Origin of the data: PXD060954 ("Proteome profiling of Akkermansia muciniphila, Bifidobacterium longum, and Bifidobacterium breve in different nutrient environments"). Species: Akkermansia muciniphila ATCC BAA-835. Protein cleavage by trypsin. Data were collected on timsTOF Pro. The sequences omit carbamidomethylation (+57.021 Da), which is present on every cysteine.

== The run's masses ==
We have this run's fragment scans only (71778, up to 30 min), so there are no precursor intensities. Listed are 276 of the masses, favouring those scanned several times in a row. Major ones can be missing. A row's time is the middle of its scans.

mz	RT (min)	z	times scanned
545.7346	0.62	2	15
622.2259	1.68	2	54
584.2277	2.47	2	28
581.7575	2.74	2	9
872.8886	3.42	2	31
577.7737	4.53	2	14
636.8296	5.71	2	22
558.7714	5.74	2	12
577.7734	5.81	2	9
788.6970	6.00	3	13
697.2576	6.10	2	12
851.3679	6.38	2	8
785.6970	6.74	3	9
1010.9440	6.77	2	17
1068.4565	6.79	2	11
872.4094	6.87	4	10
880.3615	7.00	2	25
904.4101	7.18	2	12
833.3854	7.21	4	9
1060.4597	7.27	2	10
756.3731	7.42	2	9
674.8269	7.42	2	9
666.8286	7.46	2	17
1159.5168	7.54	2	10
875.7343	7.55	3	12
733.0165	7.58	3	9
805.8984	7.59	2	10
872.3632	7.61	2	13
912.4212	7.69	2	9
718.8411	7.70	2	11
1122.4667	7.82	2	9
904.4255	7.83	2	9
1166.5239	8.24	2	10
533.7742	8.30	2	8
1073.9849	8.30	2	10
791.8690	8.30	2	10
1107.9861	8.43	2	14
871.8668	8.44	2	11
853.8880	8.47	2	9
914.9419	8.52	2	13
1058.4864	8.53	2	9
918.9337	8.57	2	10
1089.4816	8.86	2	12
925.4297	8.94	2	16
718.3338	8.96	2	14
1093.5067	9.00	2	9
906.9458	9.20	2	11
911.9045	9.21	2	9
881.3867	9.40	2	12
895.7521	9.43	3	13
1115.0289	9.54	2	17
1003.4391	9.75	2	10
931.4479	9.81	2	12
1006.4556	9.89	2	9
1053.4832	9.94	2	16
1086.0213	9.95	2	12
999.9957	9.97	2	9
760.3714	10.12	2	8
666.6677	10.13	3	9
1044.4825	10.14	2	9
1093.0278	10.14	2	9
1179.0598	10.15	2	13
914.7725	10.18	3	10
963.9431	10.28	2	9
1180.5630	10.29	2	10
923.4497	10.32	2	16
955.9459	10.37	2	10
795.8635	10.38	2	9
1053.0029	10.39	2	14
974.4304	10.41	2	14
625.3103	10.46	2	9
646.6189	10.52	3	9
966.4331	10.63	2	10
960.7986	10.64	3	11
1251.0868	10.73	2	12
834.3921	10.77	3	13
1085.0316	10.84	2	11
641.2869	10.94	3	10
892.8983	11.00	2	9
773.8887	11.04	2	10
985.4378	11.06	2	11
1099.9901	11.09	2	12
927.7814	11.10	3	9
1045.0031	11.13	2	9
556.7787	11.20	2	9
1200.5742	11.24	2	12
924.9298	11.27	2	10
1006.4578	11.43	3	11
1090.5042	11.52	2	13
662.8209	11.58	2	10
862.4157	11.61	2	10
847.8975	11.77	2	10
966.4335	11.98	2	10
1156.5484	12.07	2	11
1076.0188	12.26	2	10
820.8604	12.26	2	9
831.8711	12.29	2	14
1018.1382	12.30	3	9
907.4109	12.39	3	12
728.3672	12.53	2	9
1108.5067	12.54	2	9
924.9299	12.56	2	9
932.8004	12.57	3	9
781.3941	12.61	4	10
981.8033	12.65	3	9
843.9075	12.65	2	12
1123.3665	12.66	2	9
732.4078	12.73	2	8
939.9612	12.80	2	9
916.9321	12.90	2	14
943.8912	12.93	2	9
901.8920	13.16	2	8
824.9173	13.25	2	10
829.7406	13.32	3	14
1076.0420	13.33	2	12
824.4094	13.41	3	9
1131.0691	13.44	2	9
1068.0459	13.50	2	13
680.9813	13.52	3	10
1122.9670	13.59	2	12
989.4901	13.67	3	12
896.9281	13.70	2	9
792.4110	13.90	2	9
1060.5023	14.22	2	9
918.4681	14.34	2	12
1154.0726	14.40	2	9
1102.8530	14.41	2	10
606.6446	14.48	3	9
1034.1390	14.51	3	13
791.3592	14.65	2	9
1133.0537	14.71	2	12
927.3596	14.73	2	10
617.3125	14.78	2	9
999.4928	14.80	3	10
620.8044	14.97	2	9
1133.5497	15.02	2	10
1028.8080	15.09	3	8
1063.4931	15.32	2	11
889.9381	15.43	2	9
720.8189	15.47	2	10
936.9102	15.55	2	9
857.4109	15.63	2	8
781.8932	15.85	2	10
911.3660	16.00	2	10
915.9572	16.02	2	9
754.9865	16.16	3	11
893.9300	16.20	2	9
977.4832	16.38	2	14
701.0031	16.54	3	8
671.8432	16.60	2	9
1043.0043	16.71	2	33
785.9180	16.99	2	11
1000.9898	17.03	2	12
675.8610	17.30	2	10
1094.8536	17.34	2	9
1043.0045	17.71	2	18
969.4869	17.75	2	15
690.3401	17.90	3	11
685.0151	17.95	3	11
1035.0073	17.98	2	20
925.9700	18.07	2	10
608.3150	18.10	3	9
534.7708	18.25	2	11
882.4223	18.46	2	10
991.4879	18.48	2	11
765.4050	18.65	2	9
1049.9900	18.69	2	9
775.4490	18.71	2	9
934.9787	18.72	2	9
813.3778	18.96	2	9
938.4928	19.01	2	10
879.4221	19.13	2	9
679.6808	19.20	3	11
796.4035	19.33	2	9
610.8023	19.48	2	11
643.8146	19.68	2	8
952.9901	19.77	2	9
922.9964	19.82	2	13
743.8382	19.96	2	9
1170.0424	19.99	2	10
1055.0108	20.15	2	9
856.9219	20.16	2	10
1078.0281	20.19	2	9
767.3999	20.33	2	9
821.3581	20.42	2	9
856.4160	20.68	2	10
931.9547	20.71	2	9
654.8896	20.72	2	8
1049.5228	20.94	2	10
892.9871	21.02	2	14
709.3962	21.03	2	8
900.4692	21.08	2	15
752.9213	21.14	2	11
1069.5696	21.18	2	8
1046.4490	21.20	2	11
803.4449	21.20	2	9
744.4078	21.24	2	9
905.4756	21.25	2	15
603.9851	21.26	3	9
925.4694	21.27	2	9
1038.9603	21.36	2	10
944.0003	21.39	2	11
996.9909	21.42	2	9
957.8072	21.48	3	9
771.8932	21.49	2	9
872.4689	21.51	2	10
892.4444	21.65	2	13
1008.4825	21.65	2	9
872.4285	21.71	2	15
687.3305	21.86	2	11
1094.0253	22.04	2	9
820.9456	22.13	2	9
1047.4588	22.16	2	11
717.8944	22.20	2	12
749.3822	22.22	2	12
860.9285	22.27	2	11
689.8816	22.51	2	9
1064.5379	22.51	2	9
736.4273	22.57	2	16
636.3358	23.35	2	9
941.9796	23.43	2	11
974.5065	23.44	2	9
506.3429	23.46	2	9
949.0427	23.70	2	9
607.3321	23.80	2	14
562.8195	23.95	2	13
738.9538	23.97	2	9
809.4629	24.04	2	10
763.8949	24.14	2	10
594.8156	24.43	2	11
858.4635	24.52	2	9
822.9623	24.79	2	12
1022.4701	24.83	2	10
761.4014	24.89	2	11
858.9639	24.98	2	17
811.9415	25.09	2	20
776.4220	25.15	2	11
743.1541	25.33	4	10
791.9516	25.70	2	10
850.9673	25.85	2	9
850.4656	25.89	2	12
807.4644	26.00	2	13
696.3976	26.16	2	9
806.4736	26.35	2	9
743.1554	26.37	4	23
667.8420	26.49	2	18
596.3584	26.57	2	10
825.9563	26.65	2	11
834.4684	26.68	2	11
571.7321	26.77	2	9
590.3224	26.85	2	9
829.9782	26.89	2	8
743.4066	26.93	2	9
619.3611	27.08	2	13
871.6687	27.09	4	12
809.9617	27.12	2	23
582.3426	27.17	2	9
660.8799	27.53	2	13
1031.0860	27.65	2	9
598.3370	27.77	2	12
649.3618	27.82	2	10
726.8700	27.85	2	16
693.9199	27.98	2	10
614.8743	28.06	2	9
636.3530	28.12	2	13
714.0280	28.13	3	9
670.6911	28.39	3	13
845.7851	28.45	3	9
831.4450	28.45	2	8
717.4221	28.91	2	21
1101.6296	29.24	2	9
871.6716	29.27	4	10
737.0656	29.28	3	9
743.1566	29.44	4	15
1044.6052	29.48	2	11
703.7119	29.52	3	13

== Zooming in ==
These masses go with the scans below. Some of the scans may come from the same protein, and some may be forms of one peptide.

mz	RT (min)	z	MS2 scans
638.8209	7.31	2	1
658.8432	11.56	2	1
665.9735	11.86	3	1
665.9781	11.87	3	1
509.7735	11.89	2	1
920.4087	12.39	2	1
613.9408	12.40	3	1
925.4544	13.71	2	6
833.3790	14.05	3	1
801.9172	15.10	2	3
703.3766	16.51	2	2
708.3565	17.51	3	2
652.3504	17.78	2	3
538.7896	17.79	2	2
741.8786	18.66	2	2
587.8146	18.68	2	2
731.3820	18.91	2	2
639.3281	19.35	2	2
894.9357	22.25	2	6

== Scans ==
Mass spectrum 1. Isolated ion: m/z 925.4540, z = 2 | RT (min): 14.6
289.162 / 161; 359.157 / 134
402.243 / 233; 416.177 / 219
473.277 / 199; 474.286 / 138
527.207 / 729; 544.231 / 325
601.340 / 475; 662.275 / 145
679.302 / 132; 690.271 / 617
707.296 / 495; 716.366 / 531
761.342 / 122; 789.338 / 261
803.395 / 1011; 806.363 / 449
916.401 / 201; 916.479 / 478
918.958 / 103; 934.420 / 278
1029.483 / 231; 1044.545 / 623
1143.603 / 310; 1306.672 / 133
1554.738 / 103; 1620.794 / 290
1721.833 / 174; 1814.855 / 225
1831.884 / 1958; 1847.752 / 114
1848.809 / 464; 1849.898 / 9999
Assigned peaks:
* 289.162 = y2
* 402.243 = y3
* 473.277 = y4
* 601.340 = y6
* 716.366 = y7
* 803.395 = y8
* 916.479 = y9
* 1044.545 = y10
* 1143.603 = y11
* 1306.672 = y12
* 1620.794 = y15
* 1721.833 = y16
* 359.157 = b3
* 416.177 = b4
* 544.231 = b5
* 707.296 = b6
* 806.363 = b7
* 934.420 = b8
* 527.207 = b5-NH3
* 690.271 = b6-NH3
* 789.338 = b7-NH3
* 916.401 = b8-H2O
* 1029.483 = b9-H2O
* 679.302 = a6
* 1849.898 = p
Suggested sequence: QTEGQYVQLSDGAALNR (99%)
Protein: von Willebrand factor type A (Amuc_1777, B2UMN9)

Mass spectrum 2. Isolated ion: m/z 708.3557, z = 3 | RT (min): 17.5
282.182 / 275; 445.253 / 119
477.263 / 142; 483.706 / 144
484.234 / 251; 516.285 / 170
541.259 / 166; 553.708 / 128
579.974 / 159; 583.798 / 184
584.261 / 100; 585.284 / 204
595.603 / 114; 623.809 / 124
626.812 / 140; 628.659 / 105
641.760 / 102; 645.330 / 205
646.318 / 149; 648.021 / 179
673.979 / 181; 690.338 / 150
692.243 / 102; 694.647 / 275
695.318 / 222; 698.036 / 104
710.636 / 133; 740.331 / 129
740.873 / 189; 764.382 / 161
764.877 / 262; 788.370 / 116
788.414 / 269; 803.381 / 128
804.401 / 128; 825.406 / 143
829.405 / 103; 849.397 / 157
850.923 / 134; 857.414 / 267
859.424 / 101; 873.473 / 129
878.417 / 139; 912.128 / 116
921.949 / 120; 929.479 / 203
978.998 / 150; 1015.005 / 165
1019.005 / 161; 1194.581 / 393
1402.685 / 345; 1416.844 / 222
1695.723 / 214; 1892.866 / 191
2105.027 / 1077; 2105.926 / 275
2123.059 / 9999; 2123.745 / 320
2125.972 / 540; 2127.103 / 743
Assigned peaks:
* 445.253 = y4
* 516.285 = y5
* 645.330 = y6
* 929.479 = y9
* 764.382 = y14(2+)
* 857.414 = y16(2+)
* 282.182 = b3
* 484.234 = b9(2+)
* 541.259 = b10(2+)
* 1194.581 = b11
* 804.401 = b15(2+)
* 803.381 = b8-NH3
* 2123.059 = p
* 764.877 = y14(2+) isotope
Suggested sequence: PALQADSHFNLGNLEAAQAR (90%)
Protein: von Willebrand factor type A (Amuc_1777, B2UMN9)

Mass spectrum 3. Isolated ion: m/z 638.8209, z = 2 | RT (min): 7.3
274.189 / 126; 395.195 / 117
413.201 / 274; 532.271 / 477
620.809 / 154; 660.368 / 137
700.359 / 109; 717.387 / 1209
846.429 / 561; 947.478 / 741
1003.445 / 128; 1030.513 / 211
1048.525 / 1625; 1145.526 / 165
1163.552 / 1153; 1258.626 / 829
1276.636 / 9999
Assigned peaks:
* 274.189 = y2
* 532.271 = y4
* 660.368 = y5
* 717.387 = y6
* 846.429 = y7
* 947.478 = y8
* 1048.525 = y9
* 1163.552 = y10
* 700.359 = y6-NH3
* 1030.513 = y9-H2O
* 413.201 = b4-H2O
* 1276.636 = p
Suggested sequence: LDTTEGKEEVR (99%)
Protein: von Willebrand factor type A (Amuc_1777, B2UMN9)

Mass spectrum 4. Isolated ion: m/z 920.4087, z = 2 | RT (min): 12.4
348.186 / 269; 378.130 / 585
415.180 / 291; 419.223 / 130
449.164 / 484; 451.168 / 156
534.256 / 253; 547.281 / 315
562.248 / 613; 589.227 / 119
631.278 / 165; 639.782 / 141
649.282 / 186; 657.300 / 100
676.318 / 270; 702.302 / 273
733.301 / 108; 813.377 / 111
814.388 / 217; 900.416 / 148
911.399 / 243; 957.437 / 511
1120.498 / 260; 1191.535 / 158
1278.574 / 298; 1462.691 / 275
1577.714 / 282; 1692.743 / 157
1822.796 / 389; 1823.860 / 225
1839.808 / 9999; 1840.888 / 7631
Assigned peaks:
* 348.186 = y3
* 419.223 = y4
* 547.281 = y6
* 676.318 = y7
* 813.377 = y8
* 900.416 = y9
* 957.437 = y10
* 1120.498 = y11
* 1191.535 = y12
* 1278.574 = y13
* 639.782 = y13(2+)
* 1462.691 = y15
* 1577.714 = y16
* 1692.743 = y17
* 378.130 = b3
* 449.164 = b4
* 562.248 = b5
* 649.282 = b6
* 631.278 = b6-H2O
* 702.302 = b7-H2O
* 534.256 = a5
* 911.399 = p-H2O(2+)
* 1839.808 = p
* 415.180 = int DDAL
Suggested sequence: FDDALSAYGSHEGAASNK (99%)
Protein: von Willebrand factor type A (Amuc_1777, B2UMN9)

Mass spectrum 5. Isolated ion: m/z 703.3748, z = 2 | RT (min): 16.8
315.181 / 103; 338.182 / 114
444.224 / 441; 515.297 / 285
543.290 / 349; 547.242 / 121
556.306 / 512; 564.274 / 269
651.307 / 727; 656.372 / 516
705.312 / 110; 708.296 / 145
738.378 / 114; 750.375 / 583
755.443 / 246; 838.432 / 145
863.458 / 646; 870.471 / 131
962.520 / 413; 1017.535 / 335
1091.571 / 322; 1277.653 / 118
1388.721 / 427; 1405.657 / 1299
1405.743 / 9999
Assigned peaks:
* 338.182 = y2
* 564.274 = y4
* 651.307 = y5
* 750.375 = y6
* 863.458 = y7
* 962.520 = y8
* 1091.571 = y9
* 1277.653 = y10
* 315.181 = b2
* 444.224 = b3
* 543.290 = b4
* 656.372 = b5
* 755.443 = b6
* 515.297 = a4
* 1405.743 = p
Suggested sequence: KWEVLVSPEYR (99%)
Protein: von Willebrand factor type A (Amuc_1777, B2UMN9)

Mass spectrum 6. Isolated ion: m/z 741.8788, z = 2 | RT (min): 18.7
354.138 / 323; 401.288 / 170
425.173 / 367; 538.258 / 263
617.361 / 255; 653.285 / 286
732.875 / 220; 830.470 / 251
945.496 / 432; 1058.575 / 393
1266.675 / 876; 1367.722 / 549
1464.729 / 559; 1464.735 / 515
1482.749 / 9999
Assigned peaks:
* 401.288 = y3
* 617.361 = y5
* 830.470 = y7
* 945.496 = y8
* 1058.575 = y9
* 1266.675 = y11
* 1367.722 = y12
* 354.138 = b3
* 425.173 = b4
* 538.258 = b5
* 653.285 = b6
* 732.875 = p-H2O(2+)
* 1482.749 = p
Suggested sequence: DTHALDNVTDLIR (99%)
Protein: von Willebrand factor type A (Amuc_1777, B2UMN9)

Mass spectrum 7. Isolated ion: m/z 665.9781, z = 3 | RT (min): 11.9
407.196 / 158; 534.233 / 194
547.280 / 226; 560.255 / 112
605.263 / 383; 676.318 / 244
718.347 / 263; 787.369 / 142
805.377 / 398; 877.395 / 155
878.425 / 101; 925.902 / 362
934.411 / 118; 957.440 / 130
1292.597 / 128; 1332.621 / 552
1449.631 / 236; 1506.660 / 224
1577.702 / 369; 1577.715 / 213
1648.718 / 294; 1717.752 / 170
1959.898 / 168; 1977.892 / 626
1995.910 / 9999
Compared with scan 4, this peptide measures about 156.11 Da heavier. The peaks in common include that scan's y6, y7, y10 and y16. Moved by the same mass: that scan's b3 to 534.233 (b4 here), b4 to 605.263 (b5 here), b5 to 718.347 (b6 here), b6 to 805.377 (b7 here).
Assigned peaks:
* 547.280 = y6
* 676.318 = y7
* 407.196 = y8(2+)
* 957.440 = y10
* 1577.715 = y16
* 534.233 = b4
* 605.263 = b5
* 718.347 = b6
* 805.377 = b7
* 1449.631 = b13
* 1506.660 = b14
* 1577.702 = b15
* 1648.718 = b16
* 787.369 = b7-H2O
* 1717.752 = b17-H2O
* 1995.910 = p
Suggested sequence: RFDDALSAYGSHEGAASNK (99%)
Protein: von Willebrand factor type A (Amuc_1777, B2UMN9)

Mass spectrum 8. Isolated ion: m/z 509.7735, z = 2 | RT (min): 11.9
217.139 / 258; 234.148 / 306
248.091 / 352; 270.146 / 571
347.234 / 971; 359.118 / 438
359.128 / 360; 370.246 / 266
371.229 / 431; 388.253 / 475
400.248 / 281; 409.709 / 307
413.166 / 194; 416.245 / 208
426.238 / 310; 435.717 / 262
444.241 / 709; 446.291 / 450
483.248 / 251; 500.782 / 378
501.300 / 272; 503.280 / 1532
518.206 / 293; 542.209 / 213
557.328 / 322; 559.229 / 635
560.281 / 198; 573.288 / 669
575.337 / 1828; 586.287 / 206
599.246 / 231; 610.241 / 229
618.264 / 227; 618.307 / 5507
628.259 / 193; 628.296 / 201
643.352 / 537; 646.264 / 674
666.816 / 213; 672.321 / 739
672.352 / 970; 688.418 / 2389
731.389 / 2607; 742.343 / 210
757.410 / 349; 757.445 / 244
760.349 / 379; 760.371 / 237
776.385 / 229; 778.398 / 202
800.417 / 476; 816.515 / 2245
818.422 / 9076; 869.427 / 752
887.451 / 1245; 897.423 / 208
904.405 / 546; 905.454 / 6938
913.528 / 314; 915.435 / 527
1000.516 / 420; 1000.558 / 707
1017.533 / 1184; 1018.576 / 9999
Assigned peaks:
* 388.253 = y3
* 503.280 = y4
* 618.307 = y5
* 731.389 = y6
* 818.422 = y7
* 905.454 = y8
* 371.229 = y3-NH3
* 800.417 = y7-H2O
* 270.146 = b3-H2O
* 359.118 = int DDQ
Suggested sequence: LSSIDDQIK (99%)
Protein: von Willebrand factor type A (Amuc_1777, B2UMN9)

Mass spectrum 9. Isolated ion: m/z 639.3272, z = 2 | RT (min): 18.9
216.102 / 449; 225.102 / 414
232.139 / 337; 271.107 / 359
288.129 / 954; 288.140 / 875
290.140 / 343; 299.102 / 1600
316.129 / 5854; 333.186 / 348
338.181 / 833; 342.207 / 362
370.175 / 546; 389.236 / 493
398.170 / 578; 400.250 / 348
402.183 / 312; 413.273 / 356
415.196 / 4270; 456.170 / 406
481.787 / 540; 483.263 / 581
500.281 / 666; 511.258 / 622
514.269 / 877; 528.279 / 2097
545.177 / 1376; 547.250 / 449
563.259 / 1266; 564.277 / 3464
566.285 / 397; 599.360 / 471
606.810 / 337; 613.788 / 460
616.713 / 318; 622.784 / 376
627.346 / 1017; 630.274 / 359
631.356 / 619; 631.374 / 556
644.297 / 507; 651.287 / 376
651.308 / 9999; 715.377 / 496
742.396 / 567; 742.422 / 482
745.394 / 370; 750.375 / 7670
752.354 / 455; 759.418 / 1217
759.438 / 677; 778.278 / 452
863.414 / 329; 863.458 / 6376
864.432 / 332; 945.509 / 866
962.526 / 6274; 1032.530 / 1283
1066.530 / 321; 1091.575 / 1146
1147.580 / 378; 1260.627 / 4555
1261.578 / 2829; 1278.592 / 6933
Relative to scan 5, this peptide measures about 128.10 Da lighter. The peaks in common include that scan's y2, y4, y5, y6, y7, y8 and y9. Shifted by that mass: that scan's b3 to 316.129 (b2 here), b4 to 415.196 (b3 here), b5 to 528.279 (b4 here), b6 to 627.346 (b5 here).
Assigned peaks:
* 338.181 = y2
* 564.277 = y4
* 651.308 = y5
* 750.375 = y6
* 863.458 = y7
* 962.526 = y8
* 1091.575 = y9
* 316.129 = b2
* 415.196 = b3
* 528.279 = b4
* 627.346 = b5
* 547.250 = y4-NH3
* 945.509 = y8-NH3
* 500.281 = a4
Suggested sequence: WEVLVSPEYR (99%)
Protein: von Willebrand factor type A (Amuc_1777, B2UMN9)
Apparently also in the isolation window: CSSWQELLEK (2+, m/z 640.30): y3 389.236, y6 759.418, b6 778.278, y8 1032.530

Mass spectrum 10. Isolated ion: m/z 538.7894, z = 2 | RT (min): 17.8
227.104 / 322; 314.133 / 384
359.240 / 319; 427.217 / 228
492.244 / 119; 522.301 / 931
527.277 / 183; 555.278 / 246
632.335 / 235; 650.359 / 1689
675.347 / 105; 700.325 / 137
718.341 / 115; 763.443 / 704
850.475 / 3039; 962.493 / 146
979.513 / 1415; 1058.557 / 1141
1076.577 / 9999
Assigned peaks:
* 359.240 = y3
* 522.301 = y4
* 650.359 = y5
* 763.443 = y6
* 850.475 = y7
* 979.513 = y8
* 227.104 = b2
* 314.133 = b3
* 427.217 = b4
* 555.278 = b5
* 718.341 = b6
* 962.493 = y8-NH3
* 700.325 = b6-H2O
* 527.277 = a5
* 492.244 = int SLQY
Suggested sequence: PESLQYLAR (99%)
Protein: von Willebrand factor type A (Amuc_1777, B2UMN9)

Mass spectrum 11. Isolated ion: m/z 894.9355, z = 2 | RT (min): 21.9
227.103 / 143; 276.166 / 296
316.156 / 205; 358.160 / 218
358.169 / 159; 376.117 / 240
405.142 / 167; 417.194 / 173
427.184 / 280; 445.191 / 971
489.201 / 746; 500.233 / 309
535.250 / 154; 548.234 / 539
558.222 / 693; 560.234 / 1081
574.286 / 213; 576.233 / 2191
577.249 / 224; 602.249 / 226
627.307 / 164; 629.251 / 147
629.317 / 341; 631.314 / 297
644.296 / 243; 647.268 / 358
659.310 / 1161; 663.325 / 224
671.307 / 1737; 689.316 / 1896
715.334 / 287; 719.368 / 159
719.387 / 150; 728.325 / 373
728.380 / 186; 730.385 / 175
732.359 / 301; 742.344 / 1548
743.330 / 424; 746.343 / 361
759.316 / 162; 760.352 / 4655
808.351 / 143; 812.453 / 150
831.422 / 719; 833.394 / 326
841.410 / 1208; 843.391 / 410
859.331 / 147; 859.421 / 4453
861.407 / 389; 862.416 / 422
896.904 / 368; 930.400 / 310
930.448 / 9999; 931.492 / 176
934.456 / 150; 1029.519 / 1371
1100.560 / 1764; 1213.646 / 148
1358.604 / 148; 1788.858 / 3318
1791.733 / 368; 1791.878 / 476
Assigned peaks:
* 276.166 = y2
* 833.394 = y7
* 930.448 = y8
* 1029.519 = y9
* 1100.560 = y10
* 1213.646 = y11
* 445.191 = b4
* 576.233 = b5
* 689.316 = b6
* 760.352 = b7
* 859.421 = b8
* 427.184 = b4-H2O
* 558.222 = b5-H2O
* 671.307 = b6-H2O
* 742.344 = b7-H2O
* 841.410 = b8-H2O
* 417.194 = a4
* 548.234 = a5
* 732.359 = a7
* 831.422 = a8
* 1788.858 = p
* 358.160 = int IDE
* 376.117 = int DEM
* 489.201 = int IDEM
Suggested sequence: SIDEMLAVPDLAEETR (99%)
Protein: von Willebrand factor type A (Amuc_1777, B2UMN9)

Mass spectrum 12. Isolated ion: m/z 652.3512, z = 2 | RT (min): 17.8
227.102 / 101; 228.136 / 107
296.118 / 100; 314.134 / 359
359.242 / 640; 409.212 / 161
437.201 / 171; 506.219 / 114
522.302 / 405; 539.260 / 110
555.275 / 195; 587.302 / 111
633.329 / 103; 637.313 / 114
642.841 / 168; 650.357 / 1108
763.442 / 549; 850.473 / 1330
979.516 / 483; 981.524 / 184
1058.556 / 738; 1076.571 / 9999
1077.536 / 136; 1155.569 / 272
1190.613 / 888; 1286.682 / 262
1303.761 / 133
Against scan 10, the neutral mass is about 227.12 Da heavier. Recurring here: that scan's y3, y4, y5, y6, y7 and y8.
Assigned peaks:
* 359.242 = y3
* 522.302 = y4
* 650.357 = y5
* 763.442 = y6
* 850.473 = y7
* 979.516 = y8
* 1076.571 = y9
* 1190.613 = y10
* 228.136 = b2
* 1058.556 = b9
* 633.329 = y5-NH3
* 587.302 = y10-NH3(2+)
* 437.201 = b4-NH3
* 637.313 = b6-NH3
* 227.102 = int PE
* 314.134 = int PES
* 555.275 = int PESLQ
Suggested sequence: LNPESLQYLAR (99%)
Protein: von Willebrand factor type A (Amuc_1777, B2UMN9)

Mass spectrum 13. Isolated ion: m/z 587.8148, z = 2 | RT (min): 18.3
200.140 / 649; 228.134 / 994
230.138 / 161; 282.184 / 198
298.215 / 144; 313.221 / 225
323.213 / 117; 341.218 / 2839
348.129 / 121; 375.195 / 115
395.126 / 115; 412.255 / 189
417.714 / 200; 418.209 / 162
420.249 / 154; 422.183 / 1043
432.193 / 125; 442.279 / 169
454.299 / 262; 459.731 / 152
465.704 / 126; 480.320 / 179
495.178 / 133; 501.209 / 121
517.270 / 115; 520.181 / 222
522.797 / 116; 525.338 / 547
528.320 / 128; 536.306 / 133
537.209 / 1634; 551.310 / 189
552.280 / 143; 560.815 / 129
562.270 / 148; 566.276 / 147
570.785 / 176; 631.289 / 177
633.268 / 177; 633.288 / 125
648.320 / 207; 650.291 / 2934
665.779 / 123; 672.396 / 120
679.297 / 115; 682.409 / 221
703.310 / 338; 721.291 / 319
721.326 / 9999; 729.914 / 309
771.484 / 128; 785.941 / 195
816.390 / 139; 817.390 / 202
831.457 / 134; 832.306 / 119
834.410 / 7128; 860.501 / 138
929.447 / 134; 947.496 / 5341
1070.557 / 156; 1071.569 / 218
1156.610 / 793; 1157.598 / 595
Assigned peaks:
* 422.183 = y3
* 537.209 = y4
* 650.291 = y5
* 721.326 = y6
* 834.410 = y7
* 417.714 = y7(2+)
* 947.496 = y8
* 228.134 = b2
* 341.218 = b3
* 454.299 = b4
* 525.338 = b5
* 520.181 = y4-NH3
* 633.268 = y5-NH3
* 703.310 = y6-H2O
* 816.390 = y7-H2O
* 817.390 = y7-NH3
* 323.213 = b3-H2O
* 200.140 = a2
* 313.221 = a3
* 298.215 = int LIA
Suggested sequence: NILIAIDCSR (99%)
Protein: von Willebrand factor type A (Amuc_1777, B2UMN9)

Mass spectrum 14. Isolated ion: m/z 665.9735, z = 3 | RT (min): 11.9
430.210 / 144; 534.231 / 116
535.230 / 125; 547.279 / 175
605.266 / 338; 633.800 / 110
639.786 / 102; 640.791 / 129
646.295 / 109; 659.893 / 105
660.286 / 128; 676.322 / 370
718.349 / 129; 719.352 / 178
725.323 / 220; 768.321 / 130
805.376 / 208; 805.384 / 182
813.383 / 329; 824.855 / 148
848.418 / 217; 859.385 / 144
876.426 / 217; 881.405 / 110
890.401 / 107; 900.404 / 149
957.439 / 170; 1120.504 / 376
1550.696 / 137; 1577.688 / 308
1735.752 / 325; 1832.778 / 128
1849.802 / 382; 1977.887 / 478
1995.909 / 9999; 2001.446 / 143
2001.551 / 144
Same precursor as scan 7 and at about the same time. Recurring here: scan 7's b4, b5, b6, b7, b15, y6, y7 and y10.
Assigned peaks:
* 547.279 = y6
* 676.322 = y7
* 813.383 = y8
* 900.404 = y9
* 957.439 = y10
* 1120.504 = y11
* 639.786 = y13(2+)
* 534.231 = b4
* 605.266 = b5
* 718.349 = b6
* 805.384 = b7
* 876.426 = b8
* 725.323 = b13(2+)
* 1577.688 = b15
* 824.855 = b16(2+)
* 1735.752 = b17
* 1849.802 = b18
* 859.385 = b8-NH3
* 1832.778 = b18-NH3
* 848.418 = a8
* 1995.909 = p
Suggested sequence: RFDDALSAYGSHEGAASNK (99%)
Protein: von Willebrand factor type A (Amuc_1777, B2UMN9)

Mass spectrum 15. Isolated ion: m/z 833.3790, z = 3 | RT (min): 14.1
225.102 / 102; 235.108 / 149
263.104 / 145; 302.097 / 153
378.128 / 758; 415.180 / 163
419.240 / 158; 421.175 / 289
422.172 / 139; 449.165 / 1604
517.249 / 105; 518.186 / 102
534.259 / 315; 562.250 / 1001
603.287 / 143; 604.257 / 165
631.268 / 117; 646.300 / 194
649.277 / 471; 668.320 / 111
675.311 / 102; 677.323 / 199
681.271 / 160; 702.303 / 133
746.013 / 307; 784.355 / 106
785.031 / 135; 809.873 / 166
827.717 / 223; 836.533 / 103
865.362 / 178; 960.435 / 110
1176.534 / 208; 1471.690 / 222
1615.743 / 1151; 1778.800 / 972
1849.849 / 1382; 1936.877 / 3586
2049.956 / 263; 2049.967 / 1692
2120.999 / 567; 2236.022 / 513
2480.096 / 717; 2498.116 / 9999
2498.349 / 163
Against scan 4, this peptide measures about 658.31 Da heavier. Shared peaks include that scan's b3, b4, b5 and b6. Moved by the same mass: scan 4's y8 to 1471.690 (y13 here), y10 to 1615.743 (y15 here), y11 to 1778.800 (y16 here), y12 to 1849.849 (y17 here), y13 to 1936.877 (y18 here).
Assigned peaks:
* 419.240 = y3
* 677.323 = y5
* 1471.690 = y13
* 1615.743 = y15
* 1778.800 = y16
* 1849.849 = y17
* 1936.877 = y18
* 2049.967 = y19
* 2120.999 = y20
* 2236.022 = y21
* 746.013 = y21(3+)
* 784.355 = y22(3+)
* 263.104 = b2
* 378.128 = b3
* 449.165 = b4
* 562.250 = b5
* 649.277 = b6
* 960.435 = y18-NH3(2+)
* 631.268 = b6-H2O
* 702.303 = b7-H2O
* 865.362 = b8-H2O
* 235.108 = a2
* 2498.116 = p
* 302.097 = int DDA
* 415.180 = int DDAL
Suggested sequence: FDDALSAYGSHEGAASNKEEMLR (90%)
Protein: von Willebrand factor type A (Amuc_1777, B2UMN9)

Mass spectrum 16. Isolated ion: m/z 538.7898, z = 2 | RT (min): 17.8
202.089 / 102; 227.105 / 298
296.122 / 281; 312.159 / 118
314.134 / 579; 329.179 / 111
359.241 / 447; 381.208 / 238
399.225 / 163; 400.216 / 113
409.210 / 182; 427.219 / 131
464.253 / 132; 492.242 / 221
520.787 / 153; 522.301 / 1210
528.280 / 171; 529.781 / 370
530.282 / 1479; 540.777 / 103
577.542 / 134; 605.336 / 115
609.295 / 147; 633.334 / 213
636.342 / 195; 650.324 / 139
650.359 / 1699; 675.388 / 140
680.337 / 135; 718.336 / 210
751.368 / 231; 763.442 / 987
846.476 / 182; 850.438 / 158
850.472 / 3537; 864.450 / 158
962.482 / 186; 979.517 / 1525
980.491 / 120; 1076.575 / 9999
The same precursor as scan 10 and at about the same time. The peaks in common include scan 10's b4, b6, y3, y4, y5, y6, y7 and y8.
Assigned peaks:
* 359.241 = y3
* 522.301 = y4
* 650.359 = y5
* 763.442 = y6
* 850.472 = y7
* 979.517 = y8
* 227.105 = b2
* 314.134 = b3
* 427.219 = b4
* 718.336 = b6
* 633.334 = y5-NH3
* 962.482 = y8-NH3
* 296.122 = b3-H2O
* 409.210 = b4-H2O
* 399.225 = a4
* 529.781 = p-H2O(2+)
* 530.282 = p-NH3(2+)
* 1076.575 = p
* 329.179 = int SLQ
* 492.242 = int SLQY
Suggested sequence: PESLQYLAR (99%)
Protein: von Willebrand factor type A (Amuc_1777, B2UMN9)

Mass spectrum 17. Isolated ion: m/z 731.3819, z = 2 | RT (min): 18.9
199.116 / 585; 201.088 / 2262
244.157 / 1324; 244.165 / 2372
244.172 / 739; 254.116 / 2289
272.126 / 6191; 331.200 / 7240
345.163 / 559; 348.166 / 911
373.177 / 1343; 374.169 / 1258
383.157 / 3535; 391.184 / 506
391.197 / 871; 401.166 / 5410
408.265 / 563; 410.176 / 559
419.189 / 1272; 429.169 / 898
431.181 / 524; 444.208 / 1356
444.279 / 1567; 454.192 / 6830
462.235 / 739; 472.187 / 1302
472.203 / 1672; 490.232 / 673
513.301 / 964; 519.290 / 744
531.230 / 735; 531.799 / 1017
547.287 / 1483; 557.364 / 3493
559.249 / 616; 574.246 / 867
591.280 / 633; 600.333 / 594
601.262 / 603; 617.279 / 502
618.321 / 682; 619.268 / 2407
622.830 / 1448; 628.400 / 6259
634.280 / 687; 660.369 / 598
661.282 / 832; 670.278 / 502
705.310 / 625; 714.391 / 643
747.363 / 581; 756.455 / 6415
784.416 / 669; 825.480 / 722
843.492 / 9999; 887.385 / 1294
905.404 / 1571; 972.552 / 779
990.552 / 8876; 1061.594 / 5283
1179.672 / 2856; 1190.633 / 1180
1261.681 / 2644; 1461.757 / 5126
Assigned peaks:
* 244.165 = y2
* 331.200 = y3
* 444.279 = y4
* 557.364 = y5
* 628.400 = y6
* 756.455 = y7
* 843.492 = y8
* 990.552 = y9
* 1061.594 = y10
* 1190.633 = y11
* 1261.681 = y12
* 201.088 = b2
* 272.126 = b3
* 401.166 = b4
* 472.203 = b5
* 619.268 = b6
* 905.404 = b9
* 825.480 = y8-H2O
* 972.552 = y9-H2O
* 622.830 = y12-NH3(2+)
* 254.116 = b3-H2O
* 383.157 = b4-H2O
* 454.192 = b5-H2O
* 601.262 = b6-H2O
* 887.385 = b9-H2O
* 444.208 = a5
* 591.280 = a6
* 1461.757 = p
* 419.189 = int AEAF
Suggested sequence: EAAEAFSQALLSPK (99%)
Protein: von Willebrand factor type A (Amuc_1777, B2UMN9)

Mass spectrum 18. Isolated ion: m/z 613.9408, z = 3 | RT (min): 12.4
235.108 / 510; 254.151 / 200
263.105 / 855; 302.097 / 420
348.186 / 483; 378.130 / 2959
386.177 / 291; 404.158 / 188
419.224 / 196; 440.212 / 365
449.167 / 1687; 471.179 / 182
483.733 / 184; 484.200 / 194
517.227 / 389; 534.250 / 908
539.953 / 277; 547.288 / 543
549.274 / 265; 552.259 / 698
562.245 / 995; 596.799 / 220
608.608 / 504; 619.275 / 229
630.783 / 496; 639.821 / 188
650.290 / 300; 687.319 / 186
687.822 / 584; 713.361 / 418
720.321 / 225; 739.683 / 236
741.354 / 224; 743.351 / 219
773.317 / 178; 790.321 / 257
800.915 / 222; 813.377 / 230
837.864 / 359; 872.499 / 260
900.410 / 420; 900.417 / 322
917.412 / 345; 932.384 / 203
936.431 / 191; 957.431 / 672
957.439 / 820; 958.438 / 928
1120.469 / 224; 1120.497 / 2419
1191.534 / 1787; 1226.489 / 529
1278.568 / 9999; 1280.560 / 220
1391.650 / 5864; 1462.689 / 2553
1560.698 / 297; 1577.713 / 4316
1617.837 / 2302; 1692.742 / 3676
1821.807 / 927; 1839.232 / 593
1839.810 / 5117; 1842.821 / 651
The same neutral mass as scan 4, in a different charge state and at about the same time. The peaks in common include that scan's y9, y10, y11, y12, y13, y15, y16 and y17.
Assigned peaks:
* 348.186 = y3
* 419.224 = y4
* 547.288 = y6
* 813.377 = y8
* 900.417 = y9
* 957.439 = y10
* 1120.497 = y11
* 1191.534 = y12
* 1278.568 = y13
* 1391.650 = y14
* 1462.689 = y15
* 1577.713 = y16
* 1692.742 = y17
* 263.105 = b2
* 378.130 = b3
* 449.167 = b4
* 562.245 = b5
* 720.321 = b7
* 630.783 = y13-H2O(2+)
* 687.319 = y14-H2O(2+)
* 687.822 = y14-NH3(2+)
* 1560.698 = y16-NH3
* 837.864 = y17-H2O(2+)
* 235.108 = a2
* 534.250 = a5
* 1839.810 = p
* 302.097 = int DDA
* 958.438 = y10 isotope
Suggested sequence: FDDALSAYGSHEGAASNK (99%)
Protein: von Willebrand factor type A (Amuc_1777, B2UMN9)

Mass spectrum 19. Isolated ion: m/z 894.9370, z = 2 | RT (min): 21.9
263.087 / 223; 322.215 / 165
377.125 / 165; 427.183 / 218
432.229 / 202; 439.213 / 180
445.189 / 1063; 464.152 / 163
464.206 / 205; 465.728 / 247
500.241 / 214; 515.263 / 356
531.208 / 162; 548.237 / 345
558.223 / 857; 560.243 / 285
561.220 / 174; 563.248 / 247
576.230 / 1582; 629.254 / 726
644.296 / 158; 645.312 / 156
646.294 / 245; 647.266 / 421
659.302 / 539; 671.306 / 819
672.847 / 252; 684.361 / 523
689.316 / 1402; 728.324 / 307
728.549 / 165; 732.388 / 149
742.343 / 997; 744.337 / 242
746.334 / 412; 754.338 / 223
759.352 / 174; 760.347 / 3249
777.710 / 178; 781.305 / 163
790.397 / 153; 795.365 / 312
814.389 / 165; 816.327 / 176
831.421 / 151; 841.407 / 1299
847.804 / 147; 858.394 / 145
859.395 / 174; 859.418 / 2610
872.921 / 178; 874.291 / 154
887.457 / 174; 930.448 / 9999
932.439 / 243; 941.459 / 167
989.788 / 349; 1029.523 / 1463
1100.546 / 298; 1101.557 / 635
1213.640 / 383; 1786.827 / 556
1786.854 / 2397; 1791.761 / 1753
The same precursor as scan 11 and at about the same time. The peaks in common include scan 11's b5, b6, b7, b8, y8, y9, y10 and y11.
Assigned peaks:
* 930.448 = y8
* 465.728 = y8(2+)
* 1029.523 = y9
* 515.263 = y9(2+)
* 1100.546 = y10
* 1213.640 = y11
* 672.847 = y12(2+)
* 445.189 = b4
* 576.230 = b5
* 689.316 = b6
* 760.347 = b7
* 859.418 = b8
* 427.183 = b4-H2O
* 558.223 = b5-H2O
* 671.306 = b6-H2O
* 742.343 = b7-H2O
* 841.407 = b8-H2O
* 548.237 = a5
* 831.421 = a8
Suggested sequence: SIDEMLAVPDLAEETR (90%)
Protein: von Willebrand factor type A (Amuc_1777, B2UMN9)

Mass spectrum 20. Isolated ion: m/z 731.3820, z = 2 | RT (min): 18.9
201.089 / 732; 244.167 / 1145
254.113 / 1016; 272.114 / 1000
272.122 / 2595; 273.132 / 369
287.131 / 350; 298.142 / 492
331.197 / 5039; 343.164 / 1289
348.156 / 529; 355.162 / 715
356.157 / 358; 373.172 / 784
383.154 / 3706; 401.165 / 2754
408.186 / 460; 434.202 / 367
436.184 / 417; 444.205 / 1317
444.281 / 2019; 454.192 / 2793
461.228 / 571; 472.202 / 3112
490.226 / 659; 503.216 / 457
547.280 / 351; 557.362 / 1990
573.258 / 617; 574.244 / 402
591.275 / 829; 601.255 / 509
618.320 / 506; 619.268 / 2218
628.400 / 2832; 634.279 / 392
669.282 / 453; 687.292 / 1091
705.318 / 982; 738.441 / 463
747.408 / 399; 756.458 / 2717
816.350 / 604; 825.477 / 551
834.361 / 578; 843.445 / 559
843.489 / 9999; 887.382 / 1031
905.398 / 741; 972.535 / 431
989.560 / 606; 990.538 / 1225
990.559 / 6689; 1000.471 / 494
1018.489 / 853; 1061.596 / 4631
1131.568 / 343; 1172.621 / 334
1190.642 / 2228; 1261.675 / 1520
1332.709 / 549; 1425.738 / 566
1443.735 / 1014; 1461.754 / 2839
Same precursor as scan 17 and at about the same time. The peaks in common include scan 17's y5, y6, y7, y8, y9, y10, y11 and y12.
Assigned peaks:
* 244.167 = y2
* 331.197 = y3
* 444.281 = y4
* 557.362 = y5
* 628.400 = y6
* 756.458 = y7
* 843.489 = y8
* 990.559 = y9
* 1061.596 = y10
* 1190.642 = y11
* 1261.675 = y12
* 1332.709 = y13
* 201.089 = b2
* 272.122 = b3
* 401.165 = b4
* 472.202 = b5
* 619.268 = b6
* 834.361 = b8
* 905.398 = b9
* 1018.489 = b10
* 1131.568 = b11
* 738.441 = y7-H2O
* 825.477 = y8-H2O
* 1172.621 = y11-H2O
* 254.113 = b3-H2O
* 383.154 = b4-H2O
* 454.192 = b5-H2O
* 601.255 = b6-H2O
* 816.350 = b8-H2O
* 887.382 = b9-H2O
* 1000.471 = b10-H2O
* 373.172 = a4
* 444.205 = a5
* 591.275 = a6
* 1461.754 = p
* 348.156 = int EAF
* 434.202 = int AFSQ
Suggested sequence: EAAEAFSQALLSPK (99%)
Protein: von Willebrand factor type A (Amuc_1777, B2UMN9)

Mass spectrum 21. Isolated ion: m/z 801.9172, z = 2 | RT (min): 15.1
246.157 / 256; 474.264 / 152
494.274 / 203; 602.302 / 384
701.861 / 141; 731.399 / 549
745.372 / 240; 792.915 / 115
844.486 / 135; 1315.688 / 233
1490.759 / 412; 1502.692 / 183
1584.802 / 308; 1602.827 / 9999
Assigned peaks:
* 246.157 = y2
* 474.264 = y4
* 731.399 = y6
* 844.486 = y7
* 1315.688 = y11
* 701.861 = y12(2+)
* 745.372 = y13(2+)
* 792.915 = p-H2O(2+)
* 1602.827 = p
Suggested sequence: LSSIDDQIKEIDAR (90%)
Protein: von Willebrand factor type A (Amuc_1777, B2UMN9)

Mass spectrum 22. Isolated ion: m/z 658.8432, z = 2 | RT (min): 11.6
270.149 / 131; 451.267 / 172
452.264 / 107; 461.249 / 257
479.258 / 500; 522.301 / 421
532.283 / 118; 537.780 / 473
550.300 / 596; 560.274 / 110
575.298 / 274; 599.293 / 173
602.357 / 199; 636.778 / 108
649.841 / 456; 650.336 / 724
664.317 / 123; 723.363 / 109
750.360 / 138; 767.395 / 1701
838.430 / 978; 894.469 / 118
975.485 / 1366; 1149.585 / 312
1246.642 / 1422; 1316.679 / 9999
Assigned peaks:
* 767.395 = y6
* 838.430 = y7
* 975.485 = y8
* 537.780 = y9(2+)
* 479.258 = b4
* 550.300 = b5
* 750.360 = y6-NH3
* 461.249 = b4-H2O
* 532.283 = b5-H2O
* 451.267 = a4
* 522.301 = a5
* 649.841 = p-H2O(2+)
* 650.336 = p-NH3(2+)
* 1316.679 = p
Suggested sequence: ELVHAPATWHR (90%)
Protein: von Willebrand factor type A (Amuc_1777, B2UMN9)

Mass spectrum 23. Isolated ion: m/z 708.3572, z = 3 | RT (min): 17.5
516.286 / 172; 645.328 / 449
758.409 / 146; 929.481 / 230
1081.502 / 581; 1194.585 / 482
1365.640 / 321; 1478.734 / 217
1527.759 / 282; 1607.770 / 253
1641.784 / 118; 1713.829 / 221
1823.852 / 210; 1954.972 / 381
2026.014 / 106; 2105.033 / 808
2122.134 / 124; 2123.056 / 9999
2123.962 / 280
Same precursor as scan 2 and at about the same time. The peaks in common include scan 2's b11, y5, y6 and y9.
Assigned peaks:
* 516.286 = y5
* 645.328 = y6
* 758.409 = y7
* 929.481 = y9
* 1527.759 = y14
* 1713.829 = y16
* 1954.972 = y18
* 2026.014 = y19
* 1081.502 = b10
* 1194.585 = b11
* 1365.640 = b13
* 1478.734 = b14
* 1607.770 = b15
* 1823.852 = y17-H2O
* 2123.056 = p
Suggested sequence: PALQADSHFNLGNLEAAQAR (90%)
Protein: von Willebrand factor type A (Amuc_1777, B2UMN9)

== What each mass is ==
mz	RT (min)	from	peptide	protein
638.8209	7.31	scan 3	LDTTEGKEEVR	von Willebrand factor type A (B2UMN9)
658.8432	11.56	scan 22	ELVHAPATWHR	von Willebrand factor type A (B2UMN9)
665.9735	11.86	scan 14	RFDDALSAYGSHEGAASNK	von Willebrand factor type A (B2UMN9)
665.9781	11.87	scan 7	RFDDALSAYGSHEGAASNK	von Willebrand factor type A (B2UMN9)
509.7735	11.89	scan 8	LSSIDDQIK	von Willebrand factor type A (B2UMN9)
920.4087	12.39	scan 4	FDDALSAYGSHEGAASNK	von Willebrand factor type A (B2UMN9)
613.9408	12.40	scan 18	FDDALSAYGSHEGAASNK	von Willebrand factor type A (B2UMN9)
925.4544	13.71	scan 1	QTEGQYVQLSDGAALNR	von Willebrand factor type A (B2UMN9)
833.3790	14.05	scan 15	FDDALSAYGSHEGAASNKEEMLR	von Willebrand factor type A (B2UMN9)
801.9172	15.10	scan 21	LSSIDDQIKEIDAR	von Willebrand factor type A (B2UMN9)
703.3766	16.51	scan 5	KWEVLVSPEYR	von Willebrand factor type A (B2UMN9)
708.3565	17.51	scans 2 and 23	PALQADSHFNLGNLEAAQAR	von Willebrand factor type A (B2UMN9)
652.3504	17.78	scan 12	LNPESLQYLAR	von Willebrand factor type A (B2UMN9)
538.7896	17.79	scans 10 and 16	PESLQYLAR	von Willebrand factor type A (B2UMN9)
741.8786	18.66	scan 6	DTHALDNVTDLIR	von Willebrand factor type A (B2UMN9)
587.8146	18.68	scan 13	NILIAIDCSR	von Willebrand factor type A (B2UMN9)
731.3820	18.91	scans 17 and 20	EAAEAFSQALLSPK	von Willebrand factor type A (B2UMN9)
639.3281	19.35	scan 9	WEVLVSPEYR	von Willebrand factor type A (B2UMN9)
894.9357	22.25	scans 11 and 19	SIDEMLAVPDLAEETR	von Willebrand factor type A (B2UMN9)

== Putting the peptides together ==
- Scans 1, 2, 3, 4, 5, 6, 7, 8, 9, 10, 11, 12, 13, 14, 15, 16, 17, 18, 19, 20, 21, 22 and 23: 17 peptides of von Willebrand factor type A (Amuc_1777, B2UMN9). These scans cover residues 32-42, 44-54, 90-99, 256-283, 292-302, 362-374, 384-399, 418-451, 468-481 and 498-521 of its 754 residues.